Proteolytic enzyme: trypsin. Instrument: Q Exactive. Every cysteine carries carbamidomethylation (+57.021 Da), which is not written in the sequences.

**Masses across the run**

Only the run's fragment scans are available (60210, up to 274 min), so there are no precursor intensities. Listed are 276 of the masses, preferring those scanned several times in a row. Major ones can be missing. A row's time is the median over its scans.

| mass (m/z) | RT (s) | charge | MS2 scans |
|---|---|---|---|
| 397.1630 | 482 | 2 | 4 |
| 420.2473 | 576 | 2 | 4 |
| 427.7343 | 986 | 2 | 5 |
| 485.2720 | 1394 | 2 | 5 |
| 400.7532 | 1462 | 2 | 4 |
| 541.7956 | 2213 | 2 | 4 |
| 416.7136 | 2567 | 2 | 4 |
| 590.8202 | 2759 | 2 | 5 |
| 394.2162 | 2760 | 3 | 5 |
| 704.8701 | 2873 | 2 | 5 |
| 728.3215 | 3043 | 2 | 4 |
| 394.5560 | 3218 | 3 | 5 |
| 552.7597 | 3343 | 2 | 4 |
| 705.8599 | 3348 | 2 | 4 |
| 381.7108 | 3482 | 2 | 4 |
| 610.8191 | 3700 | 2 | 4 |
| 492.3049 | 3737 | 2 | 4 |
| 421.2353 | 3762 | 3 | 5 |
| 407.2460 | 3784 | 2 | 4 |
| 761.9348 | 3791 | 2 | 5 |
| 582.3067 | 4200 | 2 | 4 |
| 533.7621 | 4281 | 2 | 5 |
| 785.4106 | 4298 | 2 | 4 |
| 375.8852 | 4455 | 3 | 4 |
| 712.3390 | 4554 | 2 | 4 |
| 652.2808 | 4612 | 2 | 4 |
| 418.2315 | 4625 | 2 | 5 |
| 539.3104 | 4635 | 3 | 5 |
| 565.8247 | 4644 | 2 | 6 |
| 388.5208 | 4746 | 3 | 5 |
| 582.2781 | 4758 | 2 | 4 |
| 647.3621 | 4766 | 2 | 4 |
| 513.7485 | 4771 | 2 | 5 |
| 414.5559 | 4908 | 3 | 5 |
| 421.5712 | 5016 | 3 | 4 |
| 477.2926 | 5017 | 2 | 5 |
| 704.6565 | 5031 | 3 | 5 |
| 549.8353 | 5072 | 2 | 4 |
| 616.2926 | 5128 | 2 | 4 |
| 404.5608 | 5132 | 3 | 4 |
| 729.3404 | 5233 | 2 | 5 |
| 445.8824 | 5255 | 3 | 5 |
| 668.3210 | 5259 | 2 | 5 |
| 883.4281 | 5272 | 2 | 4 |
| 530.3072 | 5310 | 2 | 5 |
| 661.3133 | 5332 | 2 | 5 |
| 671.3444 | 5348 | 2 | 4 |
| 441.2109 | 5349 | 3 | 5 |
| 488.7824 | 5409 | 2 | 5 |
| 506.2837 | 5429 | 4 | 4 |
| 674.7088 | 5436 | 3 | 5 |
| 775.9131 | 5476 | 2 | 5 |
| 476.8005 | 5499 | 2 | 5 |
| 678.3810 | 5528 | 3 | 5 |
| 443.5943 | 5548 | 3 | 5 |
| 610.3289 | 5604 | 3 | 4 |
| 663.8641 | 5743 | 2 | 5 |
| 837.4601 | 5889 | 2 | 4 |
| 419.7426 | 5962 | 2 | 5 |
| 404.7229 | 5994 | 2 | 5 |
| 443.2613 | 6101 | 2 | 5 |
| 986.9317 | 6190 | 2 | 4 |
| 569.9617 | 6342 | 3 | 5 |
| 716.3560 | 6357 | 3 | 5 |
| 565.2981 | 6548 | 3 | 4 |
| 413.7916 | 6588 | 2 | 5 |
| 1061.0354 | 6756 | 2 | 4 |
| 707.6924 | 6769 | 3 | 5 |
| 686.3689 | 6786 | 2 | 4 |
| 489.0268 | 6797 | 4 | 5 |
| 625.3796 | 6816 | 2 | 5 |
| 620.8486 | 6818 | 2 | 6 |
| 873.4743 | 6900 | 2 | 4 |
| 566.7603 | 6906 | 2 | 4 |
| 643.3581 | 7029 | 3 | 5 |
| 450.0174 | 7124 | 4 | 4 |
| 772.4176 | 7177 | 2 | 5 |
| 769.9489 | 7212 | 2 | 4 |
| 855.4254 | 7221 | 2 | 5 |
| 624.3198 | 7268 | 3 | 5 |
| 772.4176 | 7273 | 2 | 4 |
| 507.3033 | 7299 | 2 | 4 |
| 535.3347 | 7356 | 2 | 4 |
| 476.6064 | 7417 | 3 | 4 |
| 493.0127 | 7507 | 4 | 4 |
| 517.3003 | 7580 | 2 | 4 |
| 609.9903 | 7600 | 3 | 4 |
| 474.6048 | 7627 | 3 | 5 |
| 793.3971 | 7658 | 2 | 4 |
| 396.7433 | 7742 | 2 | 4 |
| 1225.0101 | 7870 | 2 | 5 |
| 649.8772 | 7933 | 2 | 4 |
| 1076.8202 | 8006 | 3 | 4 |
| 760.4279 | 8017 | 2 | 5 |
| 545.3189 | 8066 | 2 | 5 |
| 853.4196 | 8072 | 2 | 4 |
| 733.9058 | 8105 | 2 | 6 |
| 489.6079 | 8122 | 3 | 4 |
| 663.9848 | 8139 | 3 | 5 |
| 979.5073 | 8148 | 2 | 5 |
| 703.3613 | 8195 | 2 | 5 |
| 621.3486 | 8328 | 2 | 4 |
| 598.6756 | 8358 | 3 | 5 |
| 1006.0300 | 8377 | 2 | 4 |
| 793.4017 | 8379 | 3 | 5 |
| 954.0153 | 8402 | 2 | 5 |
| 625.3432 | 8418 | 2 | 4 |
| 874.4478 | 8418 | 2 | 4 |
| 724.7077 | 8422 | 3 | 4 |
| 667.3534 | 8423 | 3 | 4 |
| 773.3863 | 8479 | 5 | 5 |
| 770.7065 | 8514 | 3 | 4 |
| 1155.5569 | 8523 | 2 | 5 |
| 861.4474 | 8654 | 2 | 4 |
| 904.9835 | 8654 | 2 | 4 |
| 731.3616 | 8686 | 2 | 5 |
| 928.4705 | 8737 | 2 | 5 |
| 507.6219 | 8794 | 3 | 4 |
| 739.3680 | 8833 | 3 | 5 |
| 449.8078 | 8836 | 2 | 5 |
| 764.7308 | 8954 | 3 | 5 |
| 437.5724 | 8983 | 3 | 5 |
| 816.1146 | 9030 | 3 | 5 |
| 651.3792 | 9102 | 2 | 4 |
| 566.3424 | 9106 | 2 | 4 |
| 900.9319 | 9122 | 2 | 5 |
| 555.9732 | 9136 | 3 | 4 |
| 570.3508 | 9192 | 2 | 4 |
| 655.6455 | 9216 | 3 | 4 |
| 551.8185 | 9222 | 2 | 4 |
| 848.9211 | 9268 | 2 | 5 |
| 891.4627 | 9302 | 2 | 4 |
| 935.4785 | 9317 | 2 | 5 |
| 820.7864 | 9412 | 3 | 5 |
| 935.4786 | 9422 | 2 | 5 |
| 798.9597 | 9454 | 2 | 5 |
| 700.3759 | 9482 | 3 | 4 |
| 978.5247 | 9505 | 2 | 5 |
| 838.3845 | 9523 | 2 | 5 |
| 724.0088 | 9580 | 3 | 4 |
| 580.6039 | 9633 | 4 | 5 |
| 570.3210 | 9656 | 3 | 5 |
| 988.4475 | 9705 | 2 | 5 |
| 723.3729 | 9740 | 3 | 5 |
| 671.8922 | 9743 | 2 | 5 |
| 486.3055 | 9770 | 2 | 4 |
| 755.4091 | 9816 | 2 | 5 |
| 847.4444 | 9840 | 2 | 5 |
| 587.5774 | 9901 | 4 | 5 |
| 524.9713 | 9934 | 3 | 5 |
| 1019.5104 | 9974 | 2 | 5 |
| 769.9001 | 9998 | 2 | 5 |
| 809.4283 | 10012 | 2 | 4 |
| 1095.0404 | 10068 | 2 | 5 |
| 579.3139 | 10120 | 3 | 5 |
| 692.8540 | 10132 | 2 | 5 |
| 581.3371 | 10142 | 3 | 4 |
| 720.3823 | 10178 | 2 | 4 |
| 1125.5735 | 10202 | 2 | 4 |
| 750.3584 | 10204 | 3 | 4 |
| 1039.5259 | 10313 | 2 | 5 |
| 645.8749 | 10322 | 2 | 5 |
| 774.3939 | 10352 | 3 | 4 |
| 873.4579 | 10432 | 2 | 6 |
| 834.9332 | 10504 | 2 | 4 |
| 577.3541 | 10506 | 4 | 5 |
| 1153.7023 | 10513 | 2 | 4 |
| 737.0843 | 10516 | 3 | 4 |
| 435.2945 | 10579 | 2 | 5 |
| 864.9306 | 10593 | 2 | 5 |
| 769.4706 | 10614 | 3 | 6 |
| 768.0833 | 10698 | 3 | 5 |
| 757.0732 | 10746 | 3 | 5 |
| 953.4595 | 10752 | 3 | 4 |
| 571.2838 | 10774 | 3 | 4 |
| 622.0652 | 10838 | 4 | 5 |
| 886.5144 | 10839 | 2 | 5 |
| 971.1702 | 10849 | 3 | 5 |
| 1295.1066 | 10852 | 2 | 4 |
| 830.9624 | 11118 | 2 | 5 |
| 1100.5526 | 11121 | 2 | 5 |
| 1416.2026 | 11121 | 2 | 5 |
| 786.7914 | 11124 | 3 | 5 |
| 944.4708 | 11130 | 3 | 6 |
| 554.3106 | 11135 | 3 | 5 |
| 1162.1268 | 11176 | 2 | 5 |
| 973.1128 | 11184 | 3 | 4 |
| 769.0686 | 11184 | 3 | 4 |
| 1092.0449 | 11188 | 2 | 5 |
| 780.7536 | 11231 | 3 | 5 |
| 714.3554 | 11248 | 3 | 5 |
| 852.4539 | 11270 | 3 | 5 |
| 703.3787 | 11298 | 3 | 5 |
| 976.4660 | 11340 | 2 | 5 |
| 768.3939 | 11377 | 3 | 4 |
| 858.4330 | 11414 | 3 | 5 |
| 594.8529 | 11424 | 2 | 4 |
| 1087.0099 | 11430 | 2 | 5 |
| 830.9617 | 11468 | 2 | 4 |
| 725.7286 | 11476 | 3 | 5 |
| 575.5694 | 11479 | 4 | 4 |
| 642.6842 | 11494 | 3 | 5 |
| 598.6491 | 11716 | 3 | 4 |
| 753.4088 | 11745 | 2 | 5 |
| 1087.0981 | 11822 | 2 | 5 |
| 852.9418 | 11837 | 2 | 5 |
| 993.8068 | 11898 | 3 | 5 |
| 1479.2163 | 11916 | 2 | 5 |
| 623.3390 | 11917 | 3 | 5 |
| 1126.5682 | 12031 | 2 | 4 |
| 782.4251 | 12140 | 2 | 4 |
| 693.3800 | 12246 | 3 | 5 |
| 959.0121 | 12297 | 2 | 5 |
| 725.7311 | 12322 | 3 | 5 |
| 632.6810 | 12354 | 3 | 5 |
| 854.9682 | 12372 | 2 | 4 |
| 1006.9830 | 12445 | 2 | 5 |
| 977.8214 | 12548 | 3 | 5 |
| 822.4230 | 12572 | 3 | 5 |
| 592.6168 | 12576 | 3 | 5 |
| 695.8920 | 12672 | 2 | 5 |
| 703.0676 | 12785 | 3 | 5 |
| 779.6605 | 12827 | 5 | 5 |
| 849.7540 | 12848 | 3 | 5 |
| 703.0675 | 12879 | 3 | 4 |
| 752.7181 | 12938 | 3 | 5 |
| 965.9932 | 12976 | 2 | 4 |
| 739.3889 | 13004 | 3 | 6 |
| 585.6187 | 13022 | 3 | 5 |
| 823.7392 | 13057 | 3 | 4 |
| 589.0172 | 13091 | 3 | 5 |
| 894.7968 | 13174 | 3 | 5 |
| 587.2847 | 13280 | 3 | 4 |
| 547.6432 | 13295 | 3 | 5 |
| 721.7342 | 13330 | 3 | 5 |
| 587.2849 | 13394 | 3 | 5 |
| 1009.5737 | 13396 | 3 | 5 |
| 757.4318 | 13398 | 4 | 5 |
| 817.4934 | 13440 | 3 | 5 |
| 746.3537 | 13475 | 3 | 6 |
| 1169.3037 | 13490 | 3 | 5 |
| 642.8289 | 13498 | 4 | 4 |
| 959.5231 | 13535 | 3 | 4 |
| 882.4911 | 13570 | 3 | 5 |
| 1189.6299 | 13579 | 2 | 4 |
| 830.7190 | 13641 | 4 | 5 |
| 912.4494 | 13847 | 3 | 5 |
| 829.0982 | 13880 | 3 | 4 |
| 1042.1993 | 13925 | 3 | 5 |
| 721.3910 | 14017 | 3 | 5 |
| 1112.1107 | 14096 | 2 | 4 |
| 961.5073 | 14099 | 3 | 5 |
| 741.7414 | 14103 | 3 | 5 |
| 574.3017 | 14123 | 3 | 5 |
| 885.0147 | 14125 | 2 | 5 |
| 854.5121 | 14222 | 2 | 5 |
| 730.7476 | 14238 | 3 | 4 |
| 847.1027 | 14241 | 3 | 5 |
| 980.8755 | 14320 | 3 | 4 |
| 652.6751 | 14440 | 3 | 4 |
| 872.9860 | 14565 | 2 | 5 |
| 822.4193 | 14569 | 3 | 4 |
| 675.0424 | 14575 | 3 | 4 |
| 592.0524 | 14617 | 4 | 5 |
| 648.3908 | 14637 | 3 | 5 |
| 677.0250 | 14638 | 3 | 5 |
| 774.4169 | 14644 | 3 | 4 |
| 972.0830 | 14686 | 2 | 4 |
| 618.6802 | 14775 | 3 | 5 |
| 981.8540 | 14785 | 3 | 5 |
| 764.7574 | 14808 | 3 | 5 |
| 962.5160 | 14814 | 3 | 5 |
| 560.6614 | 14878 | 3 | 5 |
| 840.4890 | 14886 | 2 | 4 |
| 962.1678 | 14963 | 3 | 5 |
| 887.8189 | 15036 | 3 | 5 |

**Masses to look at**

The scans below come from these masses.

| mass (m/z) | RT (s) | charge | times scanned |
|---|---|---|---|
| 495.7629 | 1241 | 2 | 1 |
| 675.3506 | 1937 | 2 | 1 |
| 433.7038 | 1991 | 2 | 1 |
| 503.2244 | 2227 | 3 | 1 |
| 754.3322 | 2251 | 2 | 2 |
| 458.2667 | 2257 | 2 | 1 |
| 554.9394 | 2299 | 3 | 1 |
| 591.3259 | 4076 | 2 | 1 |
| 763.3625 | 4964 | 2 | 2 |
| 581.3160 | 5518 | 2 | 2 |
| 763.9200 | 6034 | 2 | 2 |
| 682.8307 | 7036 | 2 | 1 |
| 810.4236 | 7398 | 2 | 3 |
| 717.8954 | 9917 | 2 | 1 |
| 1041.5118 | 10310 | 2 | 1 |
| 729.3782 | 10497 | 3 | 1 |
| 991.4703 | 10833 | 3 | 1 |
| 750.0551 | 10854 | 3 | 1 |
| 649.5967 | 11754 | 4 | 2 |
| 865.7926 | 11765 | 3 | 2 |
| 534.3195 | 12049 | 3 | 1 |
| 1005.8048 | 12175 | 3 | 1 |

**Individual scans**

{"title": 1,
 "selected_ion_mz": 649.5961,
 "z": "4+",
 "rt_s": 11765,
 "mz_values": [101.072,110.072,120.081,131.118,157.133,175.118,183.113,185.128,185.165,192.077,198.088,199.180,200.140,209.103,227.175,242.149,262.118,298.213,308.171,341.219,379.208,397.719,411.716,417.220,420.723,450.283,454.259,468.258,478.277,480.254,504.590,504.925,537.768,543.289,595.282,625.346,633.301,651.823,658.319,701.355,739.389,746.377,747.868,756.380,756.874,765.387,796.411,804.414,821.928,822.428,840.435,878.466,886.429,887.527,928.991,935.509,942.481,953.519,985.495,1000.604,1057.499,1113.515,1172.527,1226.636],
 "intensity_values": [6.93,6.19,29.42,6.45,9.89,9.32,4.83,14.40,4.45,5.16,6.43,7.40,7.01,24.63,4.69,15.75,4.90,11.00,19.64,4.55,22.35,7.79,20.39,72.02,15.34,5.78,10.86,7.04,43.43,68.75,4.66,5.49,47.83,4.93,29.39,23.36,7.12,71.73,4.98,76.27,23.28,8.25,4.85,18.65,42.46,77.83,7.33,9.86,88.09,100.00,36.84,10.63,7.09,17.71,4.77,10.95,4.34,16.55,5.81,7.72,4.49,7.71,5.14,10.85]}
Candidates, best first:
* AHVAVFNTLLQVLDDGRLTDGQGR [0.99]
What each peak is:
101.072 → imm Q
110.072 → imm H
120.081 → imm F
175.118 → y1
199.180 → LL-28 internal
209.103 → b2
227.175 → LL internal
242.149 → LQ internal
262.118 → FN internal
308.171 → b3
341.219 → LQV internal
379.208 → b4
411.716 → b8-18(2+)
417.220 → y4
420.723 → b8(2+)
450.283 → a5
468.258 → b9-18(2+)
478.277 → b5
480.254 → y9(2+)
537.768 → y10(2+)
595.282 → y11(2+)
625.346 → b6
633.301 → y6
651.823 → y12(2+)
701.355 → y13(2+)
739.389 → b7
746.377 → y7
756.380 → y14-18(2+)
756.874 → y14-17(2+)
765.387 → y14(2+)
821.928 → y15(2+)
822.428 → b8-18
840.435 → b8
878.466 → y16(2+)
928.991 → y17(2+)
935.509 → b9-18
942.481 → y9-17
953.519 → b9
1057.499 → y10-17
1172.527 → y11-17

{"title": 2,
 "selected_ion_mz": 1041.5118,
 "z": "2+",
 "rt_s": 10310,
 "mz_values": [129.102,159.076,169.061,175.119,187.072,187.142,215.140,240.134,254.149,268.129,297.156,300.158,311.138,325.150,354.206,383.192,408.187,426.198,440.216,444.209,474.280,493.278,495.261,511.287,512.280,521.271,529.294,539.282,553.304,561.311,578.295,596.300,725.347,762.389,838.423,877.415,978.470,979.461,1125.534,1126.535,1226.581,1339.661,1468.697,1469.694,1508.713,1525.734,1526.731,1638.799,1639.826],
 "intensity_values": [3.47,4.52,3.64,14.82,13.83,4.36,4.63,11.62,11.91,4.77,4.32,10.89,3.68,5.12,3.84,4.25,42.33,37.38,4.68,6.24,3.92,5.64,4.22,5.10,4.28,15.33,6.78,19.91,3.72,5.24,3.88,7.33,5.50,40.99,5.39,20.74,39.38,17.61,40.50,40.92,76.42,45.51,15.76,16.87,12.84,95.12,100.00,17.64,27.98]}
Candidates, best first:
* EGVGTIGELTFTDNSSWIR [0.98]
What each peak is:
159.076 → a2
169.061 → b2-18
175.119 → y1
187.072 → b2
187.142 → TI-28 internal
215.140 → TI internal
268.129 → b3-18
325.150 → b4-18
426.198 → b5-18
444.209 → b5
474.280 → y3
539.282 → b6-18
561.311 → y4
596.300 → b7-18
725.347 → b8-18
762.389 → y6
838.423 → b9-18
877.415 → y7
978.470 → y8
1125.534 → y9
1126.535 → y9 isotope
1226.581 → y10
1339.661 → y11
1468.697 → y12
1469.694 → y12 isotope
1508.713 → y13-17
1525.734 → y13
1526.731 → y13 isotope
1638.799 → y14

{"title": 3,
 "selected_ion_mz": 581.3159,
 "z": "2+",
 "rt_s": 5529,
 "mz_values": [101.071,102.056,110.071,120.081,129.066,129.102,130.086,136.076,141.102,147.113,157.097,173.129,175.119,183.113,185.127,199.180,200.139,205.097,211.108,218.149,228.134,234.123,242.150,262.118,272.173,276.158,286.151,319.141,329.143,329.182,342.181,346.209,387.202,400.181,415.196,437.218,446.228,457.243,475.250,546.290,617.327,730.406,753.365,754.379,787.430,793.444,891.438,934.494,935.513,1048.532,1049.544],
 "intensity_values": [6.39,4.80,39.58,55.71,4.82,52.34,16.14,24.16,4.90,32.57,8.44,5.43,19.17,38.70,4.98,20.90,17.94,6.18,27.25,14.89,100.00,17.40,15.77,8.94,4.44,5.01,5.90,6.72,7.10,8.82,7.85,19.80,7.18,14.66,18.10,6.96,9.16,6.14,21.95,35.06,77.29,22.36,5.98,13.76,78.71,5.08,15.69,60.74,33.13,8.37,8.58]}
Candidates, best first:
* LNFGLAAEQAK [0.99]
What each peak is:
101.071 → imm Q
102.056 → imm E
120.081 → imm F
129.102 → y1-18
130.086 → y1-17
147.113 → y1
185.127 → LA internal
200.139 → a2
205.097 → FG internal
211.108 → b2-17
218.149 → y2
228.134 → b2
234.123 → NF-28 internal
242.150 → GLA internal
262.118 → NF internal
319.141 → NFG internal
329.143 → AEQ internal
329.182 → y3-17
346.209 → y3
400.181 → AAEQ internal
415.196 → b4-17
457.243 → y4-18
475.250 → y4
546.290 → y5
617.327 → y6
730.406 → y7
787.430 → y8
934.494 → y9
1048.532 → y10
1049.544 → y10 isotope

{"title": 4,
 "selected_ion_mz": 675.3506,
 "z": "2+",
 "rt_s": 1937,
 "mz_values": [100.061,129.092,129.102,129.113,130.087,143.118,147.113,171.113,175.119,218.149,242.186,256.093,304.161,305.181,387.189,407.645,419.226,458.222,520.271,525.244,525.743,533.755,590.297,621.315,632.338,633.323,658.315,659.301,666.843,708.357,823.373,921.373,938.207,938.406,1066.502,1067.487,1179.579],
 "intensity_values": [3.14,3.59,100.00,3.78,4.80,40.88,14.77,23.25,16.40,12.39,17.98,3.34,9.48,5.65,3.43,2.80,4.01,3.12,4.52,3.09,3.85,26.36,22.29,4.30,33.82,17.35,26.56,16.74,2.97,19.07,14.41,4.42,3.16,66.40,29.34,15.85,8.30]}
Candidates, best first:
* GILKDDSTTNSAK [0.99]
What each peak is:
129.102 → y1-18
130.087 → y1-17
143.118 → a2
147.113 → y1
171.113 → b2
218.149 → y2
242.186 → LK internal
305.181 → y3
419.226 → y4
520.271 → y5
525.244 → y10-17(2+)
525.743 → y10-17(2+) isotope
533.755 → y10(2+)
590.297 → y11(2+)
621.315 → y6
666.843 → precursor-17(2+)
708.357 → y7
823.373 → y8
921.373 → y9-17
938.406 → y9
1066.502 → y10
1179.579 → y11

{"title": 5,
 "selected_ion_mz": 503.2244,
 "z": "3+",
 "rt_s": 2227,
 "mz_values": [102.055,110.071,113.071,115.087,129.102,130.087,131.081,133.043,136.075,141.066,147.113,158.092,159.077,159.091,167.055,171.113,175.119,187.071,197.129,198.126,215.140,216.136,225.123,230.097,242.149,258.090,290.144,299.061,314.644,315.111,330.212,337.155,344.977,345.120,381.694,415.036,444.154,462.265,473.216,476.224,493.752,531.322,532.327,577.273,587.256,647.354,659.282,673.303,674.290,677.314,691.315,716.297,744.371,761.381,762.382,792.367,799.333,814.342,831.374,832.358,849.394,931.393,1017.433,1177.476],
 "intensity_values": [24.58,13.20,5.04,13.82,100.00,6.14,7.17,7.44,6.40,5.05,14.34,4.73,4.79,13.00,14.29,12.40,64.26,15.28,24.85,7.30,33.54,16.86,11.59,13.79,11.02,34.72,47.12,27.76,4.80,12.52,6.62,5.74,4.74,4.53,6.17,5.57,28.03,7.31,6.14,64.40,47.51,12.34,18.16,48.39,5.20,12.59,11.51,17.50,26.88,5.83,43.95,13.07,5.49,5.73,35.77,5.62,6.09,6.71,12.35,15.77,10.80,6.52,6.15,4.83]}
Candidates, best first:
* KSPCGEGTNTWDR [0.99]
What each peak is:
102.055 → imm E
131.081 → GT-28 internal
133.043 → imm C(cam)
141.066 → GT-18 internal
158.092 → y1-17
159.077 → GT internal
159.091 → imm W
175.119 → y1
187.071 → GE internal
198.126 → b2-18
216.136 → b2
230.097 → PC-28 internal
258.090 → PC internal
290.144 → y2
315.111 → PCG internal
337.155 → y5-18(2+)
345.120 → SPC internal
444.154 → PCGE internal
473.216 → b4
476.224 → y3
577.273 → y4
659.282 → b6
673.303 → y5-18
674.290 → y5-17
691.315 → y5
716.297 → b7
792.367 → y6
799.333 → b8-18
831.374 → y7-18
832.358 → y7-17
849.394 → y7
931.393 → b9
1017.433 → y9-18
1177.476 → y10-18

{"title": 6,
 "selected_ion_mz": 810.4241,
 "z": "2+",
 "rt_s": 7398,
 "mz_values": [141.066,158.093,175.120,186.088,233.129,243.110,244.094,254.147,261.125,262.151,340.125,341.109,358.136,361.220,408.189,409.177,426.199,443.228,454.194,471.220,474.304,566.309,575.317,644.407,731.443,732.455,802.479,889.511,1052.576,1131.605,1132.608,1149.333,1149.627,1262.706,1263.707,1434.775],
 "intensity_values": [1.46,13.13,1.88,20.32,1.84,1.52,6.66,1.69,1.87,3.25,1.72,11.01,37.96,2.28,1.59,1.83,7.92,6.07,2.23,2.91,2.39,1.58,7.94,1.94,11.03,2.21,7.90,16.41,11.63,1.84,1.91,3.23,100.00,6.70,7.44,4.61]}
Candidates, best first:
* NAGDLPYSASGILVSR [0.99]
What each peak is:
158.093 → a2
175.120 → y1
186.088 → b2
233.129 → PY-28 internal
243.110 → b3
244.094 → AGD internal
261.125 → PY internal
262.151 → y2
340.125 → b4-18
341.109 → b4-17
358.136 → b4
361.220 → y3
443.228 → a5
454.194 → b5-17
471.220 → b5
474.304 → y4
566.309 → y11-18(2+)
575.317 → y11(2+)
644.407 → y6
731.443 → y7
802.479 → y8
889.511 → y9
1052.576 → y10
1132.608 → y11-17
1149.627 → y11
1262.706 → y12
1263.707 → y12 isotope

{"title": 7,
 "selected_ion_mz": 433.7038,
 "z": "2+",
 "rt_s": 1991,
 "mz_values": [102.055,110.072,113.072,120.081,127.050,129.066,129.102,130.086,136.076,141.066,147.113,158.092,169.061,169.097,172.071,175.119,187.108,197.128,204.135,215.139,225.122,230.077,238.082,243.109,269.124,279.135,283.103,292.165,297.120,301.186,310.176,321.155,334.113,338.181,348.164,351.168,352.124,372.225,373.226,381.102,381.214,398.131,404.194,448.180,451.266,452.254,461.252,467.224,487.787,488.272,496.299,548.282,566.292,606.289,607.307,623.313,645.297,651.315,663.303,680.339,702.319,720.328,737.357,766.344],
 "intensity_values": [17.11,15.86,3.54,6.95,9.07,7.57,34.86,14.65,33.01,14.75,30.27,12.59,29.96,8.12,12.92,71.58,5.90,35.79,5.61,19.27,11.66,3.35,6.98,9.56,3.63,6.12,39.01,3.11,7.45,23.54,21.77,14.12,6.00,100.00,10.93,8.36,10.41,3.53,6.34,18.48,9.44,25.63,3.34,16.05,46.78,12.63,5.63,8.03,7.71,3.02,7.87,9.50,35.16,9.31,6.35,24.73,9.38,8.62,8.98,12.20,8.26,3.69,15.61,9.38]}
Candidates, best first:
* EGNDLYR [0.98]
What each peak is:
102.055 → a1
136.076 → imm Y
158.092 → y1-17
169.061 → b2-18
172.071 → GN internal
175.119 → y1
230.077 → ND internal
283.103 → b3-18
321.155 → y2-17
338.181 → y2
398.131 → b4-18
451.266 → y3
548.282 → y4-18
566.292 → y4
663.303 → y5-17
680.339 → y5
720.328 → y6-17
737.357 → y6

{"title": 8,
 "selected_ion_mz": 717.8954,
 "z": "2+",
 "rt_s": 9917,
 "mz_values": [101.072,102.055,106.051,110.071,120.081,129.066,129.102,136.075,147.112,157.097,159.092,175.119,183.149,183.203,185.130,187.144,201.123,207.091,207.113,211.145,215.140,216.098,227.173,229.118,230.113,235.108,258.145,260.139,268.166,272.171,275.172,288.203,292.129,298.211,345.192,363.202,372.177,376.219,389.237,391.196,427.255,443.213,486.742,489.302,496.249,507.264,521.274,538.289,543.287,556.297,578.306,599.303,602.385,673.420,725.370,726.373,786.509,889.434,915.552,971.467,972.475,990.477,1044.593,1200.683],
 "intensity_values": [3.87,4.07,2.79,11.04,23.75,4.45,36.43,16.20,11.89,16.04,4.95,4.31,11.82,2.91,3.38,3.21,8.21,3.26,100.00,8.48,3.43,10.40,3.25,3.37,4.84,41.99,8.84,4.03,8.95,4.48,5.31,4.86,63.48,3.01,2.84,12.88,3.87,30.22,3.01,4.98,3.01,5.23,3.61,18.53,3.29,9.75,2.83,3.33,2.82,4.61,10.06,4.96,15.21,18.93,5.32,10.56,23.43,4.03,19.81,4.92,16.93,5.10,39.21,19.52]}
Candidates, best first:
* SFGVEELALLTQK [0.99]
What each peak is:
101.072 → imm Q
102.055 → imm E
120.081 → imm F
129.102 → y1-18
147.112 → y1
157.097 → GV internal
185.130 → LA internal
187.144 → LT-28 internal
201.123 → VE-28 internal
207.113 → a2
215.140 → LT internal
227.173 → LL internal
229.118 → VE internal
230.113 → TQ internal
235.108 → b2
258.145 → y2-17
275.172 → y2
292.129 → b3
298.211 → LAL internal
363.202 → a4
372.177 → EEL internal
376.219 → y3
391.196 → b4
427.255 → ELAL internal
443.213 → EELA internal
489.302 → y4
602.385 → y5
673.420 → y6
786.509 → y7
915.552 → y8
1044.593 → y9
1200.683 → y11

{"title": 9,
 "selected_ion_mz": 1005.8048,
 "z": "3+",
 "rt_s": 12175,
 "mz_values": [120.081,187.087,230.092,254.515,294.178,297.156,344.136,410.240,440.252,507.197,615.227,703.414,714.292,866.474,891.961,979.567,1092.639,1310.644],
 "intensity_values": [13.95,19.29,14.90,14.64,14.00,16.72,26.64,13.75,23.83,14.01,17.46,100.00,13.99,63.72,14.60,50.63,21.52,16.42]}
Candidates, best first:
* [Carbamyl]-WNYDGSSTGQAPGEDSEVILYPQAIFK [0.40]
* something else [0.60]
What each peak is:
120.081 → imm F
230.092 → b1
294.178 → y2
297.156 → QAP internal
344.136 → b2
410.240 → PQAI internal
507.197 → b3
615.227 → PGEDSE internal
703.414 → y6
866.474 → y7
979.567 → y8
1092.639 → y9

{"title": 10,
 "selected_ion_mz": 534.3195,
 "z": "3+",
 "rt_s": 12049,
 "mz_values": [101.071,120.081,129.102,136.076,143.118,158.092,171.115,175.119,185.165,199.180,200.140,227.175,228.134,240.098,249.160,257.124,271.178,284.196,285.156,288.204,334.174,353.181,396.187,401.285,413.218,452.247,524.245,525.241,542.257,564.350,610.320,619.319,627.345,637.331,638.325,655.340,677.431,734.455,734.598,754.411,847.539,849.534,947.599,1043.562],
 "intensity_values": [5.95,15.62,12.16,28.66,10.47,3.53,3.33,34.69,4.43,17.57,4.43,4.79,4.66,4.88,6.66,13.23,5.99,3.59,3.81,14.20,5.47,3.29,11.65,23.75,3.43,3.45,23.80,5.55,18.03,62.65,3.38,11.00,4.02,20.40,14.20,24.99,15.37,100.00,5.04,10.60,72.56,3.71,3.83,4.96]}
Candidates, best first:
* EGVQQLVLGLYIIR [0.99]
What each peak is:
101.071 → imm Q
136.076 → imm Y
143.118 → LG-28 internal
158.092 → y1-17
171.115 → LG internal
175.119 → y1
199.180 → II-28 internal
200.140 → VQ-28 internal
227.175 → II internal
228.134 → VQ internal
257.124 → QQ internal
271.178 → y2-17
284.196 → LGL internal
285.156 → GVQ internal
288.204 → y2
334.174 → GLY internal
396.187 → b4-18
401.285 → y3
524.245 → b5-18
542.257 → b5
564.350 → y4
627.345 → a6
637.331 → b6-18
655.340 → b6
677.431 → y5
734.455 → y6
754.411 → b7
847.539 → y7

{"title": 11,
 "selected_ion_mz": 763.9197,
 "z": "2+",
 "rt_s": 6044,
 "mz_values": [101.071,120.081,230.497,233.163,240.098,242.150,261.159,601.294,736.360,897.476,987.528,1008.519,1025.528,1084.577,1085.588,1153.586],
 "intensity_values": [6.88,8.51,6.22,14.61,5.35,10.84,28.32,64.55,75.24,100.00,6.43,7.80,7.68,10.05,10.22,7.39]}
Candidates, best first:
* IFLQQPAPESQLR [0.90]
What each peak is:
101.071 → imm Q
120.081 → imm F
233.163 → a2
242.150 → LQ internal
261.159 → b2
897.476 → y8
1008.519 → y9-17
1025.528 → y9
1153.586 → y10

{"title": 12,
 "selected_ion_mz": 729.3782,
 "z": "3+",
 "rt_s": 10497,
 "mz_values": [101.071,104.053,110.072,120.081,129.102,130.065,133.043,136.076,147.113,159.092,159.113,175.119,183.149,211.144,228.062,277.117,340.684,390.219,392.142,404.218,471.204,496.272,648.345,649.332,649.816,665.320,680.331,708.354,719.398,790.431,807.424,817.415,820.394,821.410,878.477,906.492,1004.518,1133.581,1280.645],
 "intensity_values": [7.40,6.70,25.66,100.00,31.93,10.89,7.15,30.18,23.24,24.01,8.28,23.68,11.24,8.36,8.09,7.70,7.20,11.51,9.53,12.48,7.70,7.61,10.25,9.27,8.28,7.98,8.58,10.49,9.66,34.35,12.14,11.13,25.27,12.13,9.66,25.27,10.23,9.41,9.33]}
Candidates, best first:
* HKGQAWVVFEDVASATEALK [0.90]
What each peak is:
101.071 → imm Q
110.072 → imm H
120.081 → imm F
129.102 → y1-18
147.113 → y1
159.092 → imm W
277.117 → FE internal
404.218 → b7(2+)
649.332 → b11(2+)
708.354 → b6
719.398 → y7
790.431 → y8
807.424 → b7
906.492 → b8
1004.518 → y10
1133.581 → y11
1280.645 → y12

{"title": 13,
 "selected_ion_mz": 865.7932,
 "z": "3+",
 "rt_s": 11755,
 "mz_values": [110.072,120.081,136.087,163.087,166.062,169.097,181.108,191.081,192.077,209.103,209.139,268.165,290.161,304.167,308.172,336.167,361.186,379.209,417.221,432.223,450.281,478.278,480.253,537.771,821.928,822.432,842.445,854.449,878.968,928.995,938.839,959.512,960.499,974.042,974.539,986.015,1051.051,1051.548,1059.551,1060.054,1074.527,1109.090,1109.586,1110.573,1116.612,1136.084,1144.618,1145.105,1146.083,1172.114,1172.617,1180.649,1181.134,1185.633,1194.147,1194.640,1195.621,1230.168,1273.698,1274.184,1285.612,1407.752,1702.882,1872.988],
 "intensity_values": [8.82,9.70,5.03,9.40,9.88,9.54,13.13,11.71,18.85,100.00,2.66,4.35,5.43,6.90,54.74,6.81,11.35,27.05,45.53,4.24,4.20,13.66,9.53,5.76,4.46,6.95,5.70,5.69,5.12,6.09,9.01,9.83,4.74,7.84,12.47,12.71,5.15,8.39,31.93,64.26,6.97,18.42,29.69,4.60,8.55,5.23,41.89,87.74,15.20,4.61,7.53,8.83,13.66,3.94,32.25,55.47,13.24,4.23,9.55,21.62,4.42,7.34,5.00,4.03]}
The same neutral mass as scan 1, in a different charge state and at about the same time. Shared peaks include scan 1's b3, b4, b5, y4, y9(2+), y10(2+), y15(2+) and y17(2+).
Candidates, best first:
* AHVAVFNTLLQVLDDGRLTDGQGR [0.90]
What each peak is:
110.072 → imm H
120.081 → imm F
181.108 → a2
209.103 → b2
290.161 → b3-18
304.167 → b6-18(2+)
308.172 → b3
361.186 → VFN internal
379.209 → b4
417.221 → y4
432.223 → AVFN internal
450.281 → a5
478.278 → b5
480.253 → y9(2+)
537.771 → y10(2+)
821.928 → y15(2+)
822.432 → b8-18
928.995 → y17(2+)
959.512 → y9
986.015 → y18(2+)
1051.051 → y19-17(2+)
1051.548 → y19-17(2+) isotope
1059.551 → y19(2+)
1060.054 → y19(2+) isotope
1074.527 → y10
1109.090 → y20(2+)
1109.586 → b21-18(2+)
1136.084 → y21-17(2+)
1144.618 → y21(2+)
1185.633 → y22-17(2+)
1194.147 → y22(2+)
1194.640 → y22(2+) isotope
1285.612 → y12-17

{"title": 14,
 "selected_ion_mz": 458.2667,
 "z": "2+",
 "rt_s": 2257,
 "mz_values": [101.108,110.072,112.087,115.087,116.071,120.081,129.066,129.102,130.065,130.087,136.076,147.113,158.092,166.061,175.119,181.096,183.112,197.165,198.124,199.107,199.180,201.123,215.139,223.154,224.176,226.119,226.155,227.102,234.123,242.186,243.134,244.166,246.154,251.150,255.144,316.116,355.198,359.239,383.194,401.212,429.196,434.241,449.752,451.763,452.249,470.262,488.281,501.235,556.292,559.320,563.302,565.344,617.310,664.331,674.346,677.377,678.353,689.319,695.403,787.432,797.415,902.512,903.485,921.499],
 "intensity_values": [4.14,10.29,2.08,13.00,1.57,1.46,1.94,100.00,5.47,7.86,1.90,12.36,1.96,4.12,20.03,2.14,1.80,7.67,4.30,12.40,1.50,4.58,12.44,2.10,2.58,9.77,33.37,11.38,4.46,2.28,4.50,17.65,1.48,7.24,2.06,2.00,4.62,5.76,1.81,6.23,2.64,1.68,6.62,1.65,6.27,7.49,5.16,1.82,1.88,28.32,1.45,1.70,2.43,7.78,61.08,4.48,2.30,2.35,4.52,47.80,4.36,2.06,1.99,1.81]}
Candidates, best first:
* KLDAELAR [0.99]
What each peak is:
101.108 → a1
112.087 → imm R-17
158.092 → y1-17
175.119 → y1
224.176 → b2-18
242.186 → b2
246.154 → y2
316.116 → DAE internal
359.239 → y3
429.196 → LDAE internal
449.752 → precursor-17(2+)
488.281 → y4
559.320 → y5
674.346 → y6
787.432 → y7

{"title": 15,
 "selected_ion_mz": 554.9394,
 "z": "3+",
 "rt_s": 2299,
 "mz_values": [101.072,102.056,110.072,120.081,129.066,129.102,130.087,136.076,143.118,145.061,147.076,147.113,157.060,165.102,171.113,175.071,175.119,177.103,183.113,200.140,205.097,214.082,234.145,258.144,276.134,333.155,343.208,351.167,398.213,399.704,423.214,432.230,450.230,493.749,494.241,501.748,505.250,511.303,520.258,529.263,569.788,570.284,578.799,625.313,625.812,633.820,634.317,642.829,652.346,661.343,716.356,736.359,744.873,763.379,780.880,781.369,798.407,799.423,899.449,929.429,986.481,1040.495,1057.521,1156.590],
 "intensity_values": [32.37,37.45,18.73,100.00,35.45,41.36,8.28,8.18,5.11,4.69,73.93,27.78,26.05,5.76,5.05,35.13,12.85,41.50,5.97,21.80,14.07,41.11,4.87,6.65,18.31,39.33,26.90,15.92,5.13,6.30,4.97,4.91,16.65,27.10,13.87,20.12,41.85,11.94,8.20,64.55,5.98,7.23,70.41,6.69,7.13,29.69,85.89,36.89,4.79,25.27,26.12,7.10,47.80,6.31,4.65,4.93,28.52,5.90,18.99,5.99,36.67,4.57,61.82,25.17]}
Candidates, best first:
* SSGFQVASTHRPCTK [0.99]
What each peak is:
101.072 → imm Q
110.072 → imm H
120.081 → imm F
129.102 → y1-18
130.087 → y1-17
143.118 → VA-28 internal
145.061 → SG internal
147.076 → a2
147.113 → y1
157.060 → b2-18
171.113 → VA internal
175.071 → b2
177.103 → GF-28 internal
205.097 → GF internal
214.082 → b3-18
258.144 → VAS internal
276.134 → FQ internal
333.155 → GFQ internal
399.704 → y6(2+)
450.230 → y7(2+)
493.749 → y8(2+)
505.250 → y4
520.258 → y9-18(2+)
529.263 → y9(2+)
569.788 → y10-18(2+)
570.284 → y10-17(2+)
578.799 → y10(2+)
633.820 → y11-18(2+)
634.317 → y11-17(2+)
642.829 → y11(2+)
661.343 → y5
716.356 → y12(2+)
736.359 → y13-17(2+)
744.873 → y13(2+)
781.369 → y6-17
798.407 → y6
899.449 → y7
986.481 → y8
1040.495 → y9-17
1057.521 → y9
1156.590 → y10

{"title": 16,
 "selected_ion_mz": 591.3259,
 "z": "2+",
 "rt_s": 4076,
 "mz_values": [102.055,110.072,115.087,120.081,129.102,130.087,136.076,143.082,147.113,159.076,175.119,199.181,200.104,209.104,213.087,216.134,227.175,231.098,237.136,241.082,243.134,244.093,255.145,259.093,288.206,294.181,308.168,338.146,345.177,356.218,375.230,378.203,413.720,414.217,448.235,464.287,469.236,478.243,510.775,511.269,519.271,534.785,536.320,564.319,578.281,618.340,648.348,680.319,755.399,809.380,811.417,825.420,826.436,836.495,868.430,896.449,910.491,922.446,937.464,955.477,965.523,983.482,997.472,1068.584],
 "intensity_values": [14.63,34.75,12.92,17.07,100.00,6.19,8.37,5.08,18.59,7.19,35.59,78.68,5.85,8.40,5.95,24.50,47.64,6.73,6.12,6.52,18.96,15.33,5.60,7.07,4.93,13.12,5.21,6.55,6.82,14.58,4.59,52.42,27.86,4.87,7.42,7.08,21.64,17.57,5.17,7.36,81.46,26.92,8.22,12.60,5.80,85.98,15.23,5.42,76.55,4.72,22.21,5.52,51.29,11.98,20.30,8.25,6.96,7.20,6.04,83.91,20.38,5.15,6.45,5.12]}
Candidates, best first:
* LLEAHVACLR [0.99]
What each peak is:
102.055 → imm E
110.072 → imm H
175.119 → y1
199.181 → a2
209.104 → AH internal
227.175 → b2
237.136 → HV internal
243.134 → LE internal
288.206 → y2
338.146 → EAH internal
356.218 → b3
378.203 → y6(2+)
413.720 → y7(2+)
448.235 → y3
469.236 → y8-18(2+)
478.243 → y8(2+)
519.271 → y4
534.785 → y9(2+)
536.320 → a5
564.319 → b5
618.340 → y5
755.399 → y6
826.436 → y7
937.464 → y8-18
955.477 → y8
Likely interfering peptide: ADEGYCLTVR [z=2] - y5 648.348, y6 811.417, y7 868.430, y8 997.472

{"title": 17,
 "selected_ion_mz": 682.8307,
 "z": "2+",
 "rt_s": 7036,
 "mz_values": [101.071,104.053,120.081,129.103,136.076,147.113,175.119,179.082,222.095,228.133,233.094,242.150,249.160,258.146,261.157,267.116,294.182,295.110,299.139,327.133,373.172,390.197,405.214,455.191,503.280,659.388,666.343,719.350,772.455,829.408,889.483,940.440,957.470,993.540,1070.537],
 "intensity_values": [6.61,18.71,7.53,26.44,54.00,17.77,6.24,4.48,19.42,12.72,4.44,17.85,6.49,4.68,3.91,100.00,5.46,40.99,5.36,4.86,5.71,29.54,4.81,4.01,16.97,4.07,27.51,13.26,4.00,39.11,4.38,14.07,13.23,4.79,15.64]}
Candidates, best first:
* MYLQYYINEK [0.99]
What each peak is:
101.071 → imm Q
104.053 → imm M
129.103 → y1-18
136.076 → imm Y
147.113 → y1
228.133 → IN internal
242.150 → LQ internal
258.146 → y2-18
267.116 → a2
295.110 → b2
299.139 → YY-28 internal
327.133 → YY internal
373.172 → y3-17
390.197 → y3
405.214 → YLQ internal
455.191 → QYY internal
503.280 → y4
666.343 → y5
829.408 → y6
940.440 → y7-17
957.470 → y7
1070.537 → y8

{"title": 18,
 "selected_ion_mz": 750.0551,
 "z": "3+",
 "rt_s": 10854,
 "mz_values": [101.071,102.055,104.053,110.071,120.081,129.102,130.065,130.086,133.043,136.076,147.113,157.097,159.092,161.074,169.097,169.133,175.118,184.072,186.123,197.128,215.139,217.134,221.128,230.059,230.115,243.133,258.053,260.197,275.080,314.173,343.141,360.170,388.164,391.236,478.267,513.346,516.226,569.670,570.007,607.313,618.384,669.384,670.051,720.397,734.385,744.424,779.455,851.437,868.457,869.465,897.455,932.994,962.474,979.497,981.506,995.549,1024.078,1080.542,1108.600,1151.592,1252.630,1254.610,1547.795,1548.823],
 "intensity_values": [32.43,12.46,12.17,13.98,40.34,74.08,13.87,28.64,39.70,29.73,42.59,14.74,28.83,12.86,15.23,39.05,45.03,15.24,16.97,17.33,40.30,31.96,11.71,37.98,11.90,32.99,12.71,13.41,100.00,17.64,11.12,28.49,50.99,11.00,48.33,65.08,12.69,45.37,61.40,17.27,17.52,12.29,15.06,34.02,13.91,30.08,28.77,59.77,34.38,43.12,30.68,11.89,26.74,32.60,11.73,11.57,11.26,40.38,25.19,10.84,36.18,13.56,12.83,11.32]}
Candidates, best first:
* CNIQGKPVVTATQMLESMIK [0.99]
What each peak is:
101.071 → imm Q
102.055 → imm E
104.053 → imm M
129.102 → y1-18
130.086 → y1-17
133.043 → a1
147.113 → y1
258.053 → b2-17
260.197 → y2
275.080 → b2
360.170 → a3
388.164 → b3
391.236 → y3
478.267 → y4
516.226 → b4
607.313 → y5
720.397 → y6
851.437 → y7
869.465 → a8
897.455 → b8
962.474 → y8-17
979.497 → y8
1080.542 → y9
1151.592 → y10
1252.630 → y11

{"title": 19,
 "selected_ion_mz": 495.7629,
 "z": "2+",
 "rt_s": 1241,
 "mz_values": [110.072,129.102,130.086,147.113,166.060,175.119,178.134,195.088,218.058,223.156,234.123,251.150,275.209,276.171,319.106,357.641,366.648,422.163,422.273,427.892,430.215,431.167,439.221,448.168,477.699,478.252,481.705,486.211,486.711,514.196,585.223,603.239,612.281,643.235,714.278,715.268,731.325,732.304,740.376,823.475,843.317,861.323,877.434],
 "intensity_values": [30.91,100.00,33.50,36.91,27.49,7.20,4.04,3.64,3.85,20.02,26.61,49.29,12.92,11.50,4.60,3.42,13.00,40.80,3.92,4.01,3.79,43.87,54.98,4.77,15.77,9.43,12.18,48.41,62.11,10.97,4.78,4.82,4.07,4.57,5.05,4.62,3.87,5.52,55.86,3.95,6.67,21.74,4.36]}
Candidates, best first:
* LHGCTFKK [0.85]
* something else [0.15]
What each peak is:
110.072 → imm H
129.102 → y1-18
130.086 → y1-17
147.113 → y1
223.156 → a2
251.150 → b2
275.209 → y2
319.106 → GCT internal
422.273 → y3
430.215 → y7-18(2+)
439.221 → y7(2+)
740.376 → y6
877.434 → y7

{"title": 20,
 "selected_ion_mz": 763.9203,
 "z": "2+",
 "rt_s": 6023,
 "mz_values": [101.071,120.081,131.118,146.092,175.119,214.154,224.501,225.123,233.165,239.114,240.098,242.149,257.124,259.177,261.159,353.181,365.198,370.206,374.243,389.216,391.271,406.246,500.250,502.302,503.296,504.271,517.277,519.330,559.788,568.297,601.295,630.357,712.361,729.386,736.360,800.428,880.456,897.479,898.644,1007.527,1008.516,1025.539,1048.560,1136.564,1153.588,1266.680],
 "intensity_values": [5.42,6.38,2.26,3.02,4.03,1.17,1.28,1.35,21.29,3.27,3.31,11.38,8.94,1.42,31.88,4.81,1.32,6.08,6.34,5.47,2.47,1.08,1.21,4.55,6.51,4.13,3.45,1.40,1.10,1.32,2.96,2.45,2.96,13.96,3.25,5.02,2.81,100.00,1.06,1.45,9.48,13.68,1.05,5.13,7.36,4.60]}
Same precursor as scan 11 and at about the same time. The peaks in common include that scan's b2, y8, y9 and y10.
Candidates, best first:
* IFLQQPAPESQLR [0.99]
What each peak is:
101.071 → imm Q
120.081 → imm F
175.119 → y1
214.154 → LQ-28 internal
233.165 → a2
242.149 → LQ internal
257.124 → QQ internal
261.159 → b2
365.198 → y6(2+)
370.206 → LQQ internal
374.243 → b3
389.216 → FLQ internal
502.302 → b4
503.296 → y4
504.271 → y9-18(2+)
517.277 → FLQQ internal
568.297 → y10-18(2+)
630.357 → b5
712.361 → y6-17
729.386 → y6
800.428 → y7
880.456 → y8-17
897.479 → y8
1007.527 → b9-17
1008.516 → y9-17
1025.539 → y9
1136.564 → y10-17
1153.588 → y10
1266.680 → y11

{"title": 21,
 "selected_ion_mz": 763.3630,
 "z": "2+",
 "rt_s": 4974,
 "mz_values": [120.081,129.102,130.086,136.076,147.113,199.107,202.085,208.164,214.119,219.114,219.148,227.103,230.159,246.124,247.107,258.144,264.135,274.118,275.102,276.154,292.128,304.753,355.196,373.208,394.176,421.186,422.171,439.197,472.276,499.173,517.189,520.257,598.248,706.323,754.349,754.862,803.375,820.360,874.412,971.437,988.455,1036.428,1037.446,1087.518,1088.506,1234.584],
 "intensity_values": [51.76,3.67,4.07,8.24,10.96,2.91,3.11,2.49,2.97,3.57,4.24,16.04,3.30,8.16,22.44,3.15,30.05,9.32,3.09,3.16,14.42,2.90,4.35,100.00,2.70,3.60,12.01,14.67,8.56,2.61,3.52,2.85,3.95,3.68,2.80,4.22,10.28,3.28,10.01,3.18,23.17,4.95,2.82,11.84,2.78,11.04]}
Candidates, best first:
* QYFVNADDTVPEK [0.99]
What each peak is:
120.081 → imm F
129.102 → y1-18
130.086 → y1-17
136.076 → imm Y
147.113 → y1
199.107 → PE-28 internal
214.119 → VN internal
227.103 → PE internal
258.144 → y2-18
264.135 → a2
274.118 → b2-18
275.102 → b2-17
276.154 → y2
292.128 → b2
355.196 → y3-18
373.208 → y3
421.186 → b3-18
422.171 → b3-17
439.197 → b3
472.276 → y4
520.257 → b4-18
706.323 → b6-17
754.349 → precursor-18(2+)
803.375 → y7
820.360 → b7-18
874.412 → y8
971.437 → y9-17
988.455 → y9
1036.428 → b9-18
1087.518 → y10
1234.584 → y11

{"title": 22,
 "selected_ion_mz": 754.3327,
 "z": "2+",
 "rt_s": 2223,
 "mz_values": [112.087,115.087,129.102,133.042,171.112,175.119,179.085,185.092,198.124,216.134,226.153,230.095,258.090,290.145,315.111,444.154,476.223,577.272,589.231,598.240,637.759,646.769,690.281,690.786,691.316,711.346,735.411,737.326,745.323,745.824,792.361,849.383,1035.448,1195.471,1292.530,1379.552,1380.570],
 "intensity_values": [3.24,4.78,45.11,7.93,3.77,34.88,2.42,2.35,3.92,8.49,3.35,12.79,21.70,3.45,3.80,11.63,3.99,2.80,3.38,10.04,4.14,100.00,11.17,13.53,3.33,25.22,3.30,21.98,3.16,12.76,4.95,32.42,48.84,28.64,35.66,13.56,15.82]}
The same neutral mass as scan 5, in a different charge state and at about the same time. Shared peaks include that scan's b2, y1, y2, y3, y4, y5, y6 and y7.
Candidates, best first:
* KSPCGEGTNTWDR [0.99]
What each peak is:
112.087 → imm R-17
133.042 → imm C(cam)
175.119 → y1
185.092 → SP internal
198.124 → b2-18
216.134 → b2
230.095 → PC-28 internal
258.090 → PC internal
290.145 → y2
315.111 → PCG internal
444.154 → PCGE internal
476.223 → y3
577.272 → y4
589.231 → y10-18(2+)
598.240 → y10(2+)
637.759 → y11-18(2+)
646.769 → y11(2+)
690.281 → y12(2+)
690.786 → y12(2+) isotope
691.316 → y5
745.323 → precursor-18(2+)
745.824 → precursor-17(2+)
792.361 → y6
849.383 → y7
1035.448 → y9
1195.471 → y10
1292.530 → y11
1379.552 → y12

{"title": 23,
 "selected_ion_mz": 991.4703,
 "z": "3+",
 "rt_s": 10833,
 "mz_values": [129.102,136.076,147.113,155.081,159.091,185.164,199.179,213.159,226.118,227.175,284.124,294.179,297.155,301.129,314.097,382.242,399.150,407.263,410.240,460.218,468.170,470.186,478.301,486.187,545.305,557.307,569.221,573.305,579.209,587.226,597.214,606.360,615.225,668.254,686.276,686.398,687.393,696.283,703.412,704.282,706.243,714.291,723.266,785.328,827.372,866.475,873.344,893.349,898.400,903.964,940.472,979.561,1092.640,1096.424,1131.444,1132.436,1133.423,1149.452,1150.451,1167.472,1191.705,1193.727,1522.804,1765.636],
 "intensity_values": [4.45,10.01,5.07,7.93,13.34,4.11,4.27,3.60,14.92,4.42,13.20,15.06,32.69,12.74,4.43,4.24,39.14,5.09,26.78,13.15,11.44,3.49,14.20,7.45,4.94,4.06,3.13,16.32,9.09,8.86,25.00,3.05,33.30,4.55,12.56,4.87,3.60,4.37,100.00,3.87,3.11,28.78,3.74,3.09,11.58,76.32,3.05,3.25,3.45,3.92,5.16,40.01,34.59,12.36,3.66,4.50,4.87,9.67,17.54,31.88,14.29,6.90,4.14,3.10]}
Candidates, best first:
* WNYDGSSTGQAPGEDSEVILYPQAIFK [0.99]
What each peak is:
129.102 → y1-18
136.076 → imm Y
147.113 → y1
155.081 → PG internal
159.091 → imm W
185.164 → VI-28 internal
199.179 → IL-28 internal
213.159 → VI internal
226.118 → PQ internal
227.175 → IL internal
284.124 → PGE internal
294.179 → y2
297.155 → QAP internal
301.129 → b2
399.150 → PGED internal
407.263 → y3
410.240 → PQAI internal
460.218 → YPQA internal
478.301 → y4
557.307 → PQAIF internal
579.209 → b4
606.360 → y5
615.225 → PGEDSE internal
686.398 → y6-17
703.412 → y6
706.243 → b6-17
723.266 → b6
866.475 → y7
893.349 → b8-18
979.561 → y8
1092.640 → y9
1096.424 → b10
1149.452 → b11-18
1150.451 → b11-17
1167.472 → b11
1191.705 → y10
1522.804 → y13

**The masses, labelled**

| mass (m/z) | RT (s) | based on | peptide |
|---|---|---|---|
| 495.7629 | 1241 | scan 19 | LHGCTFKK |
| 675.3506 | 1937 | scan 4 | GILKDDSTTNSAK |
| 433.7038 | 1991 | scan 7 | EGNDLYR |
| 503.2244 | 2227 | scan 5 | KSPCGEGTNTWDR |
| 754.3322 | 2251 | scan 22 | KSPCGEGTNTWDR |
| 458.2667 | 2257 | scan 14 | KLDAELAR |
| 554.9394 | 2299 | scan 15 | SSGFQVASTHRPCTK |
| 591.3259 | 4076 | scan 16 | LLEAHVACLR |
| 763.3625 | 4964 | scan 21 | QYFVNADDTVPEK |
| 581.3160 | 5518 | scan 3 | LNFGLAAEQAK |
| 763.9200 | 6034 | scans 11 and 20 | IFLQQPAPESQLR |
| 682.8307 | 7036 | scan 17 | MYLQYYINEK |
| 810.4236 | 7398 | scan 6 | NAGDLPYSASGILVSR |
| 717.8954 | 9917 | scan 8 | SFGVEELALLTQK |
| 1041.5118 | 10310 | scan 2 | EGVGTIGELTFTDNSSWIR |
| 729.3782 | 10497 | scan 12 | HKGQAWVVFEDVASATEALK |
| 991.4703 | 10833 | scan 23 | WNYDGSSTGQAPGEDSEVILYPQAIFK |
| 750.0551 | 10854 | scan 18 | CNIQGKPVVTATQMLESMIK |
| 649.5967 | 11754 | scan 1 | AHVAVFNTLLQVLDDGRLTDGQGR |
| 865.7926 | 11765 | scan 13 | AHVAVFNTLLQVLDDGRLTDGQGR |
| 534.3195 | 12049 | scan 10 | EGVQQLVLGLYIIR |
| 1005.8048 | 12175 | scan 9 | [Carbamyl]-WNYDGSSTGQAPGEDSEVILYPQAIFK (only a guess) |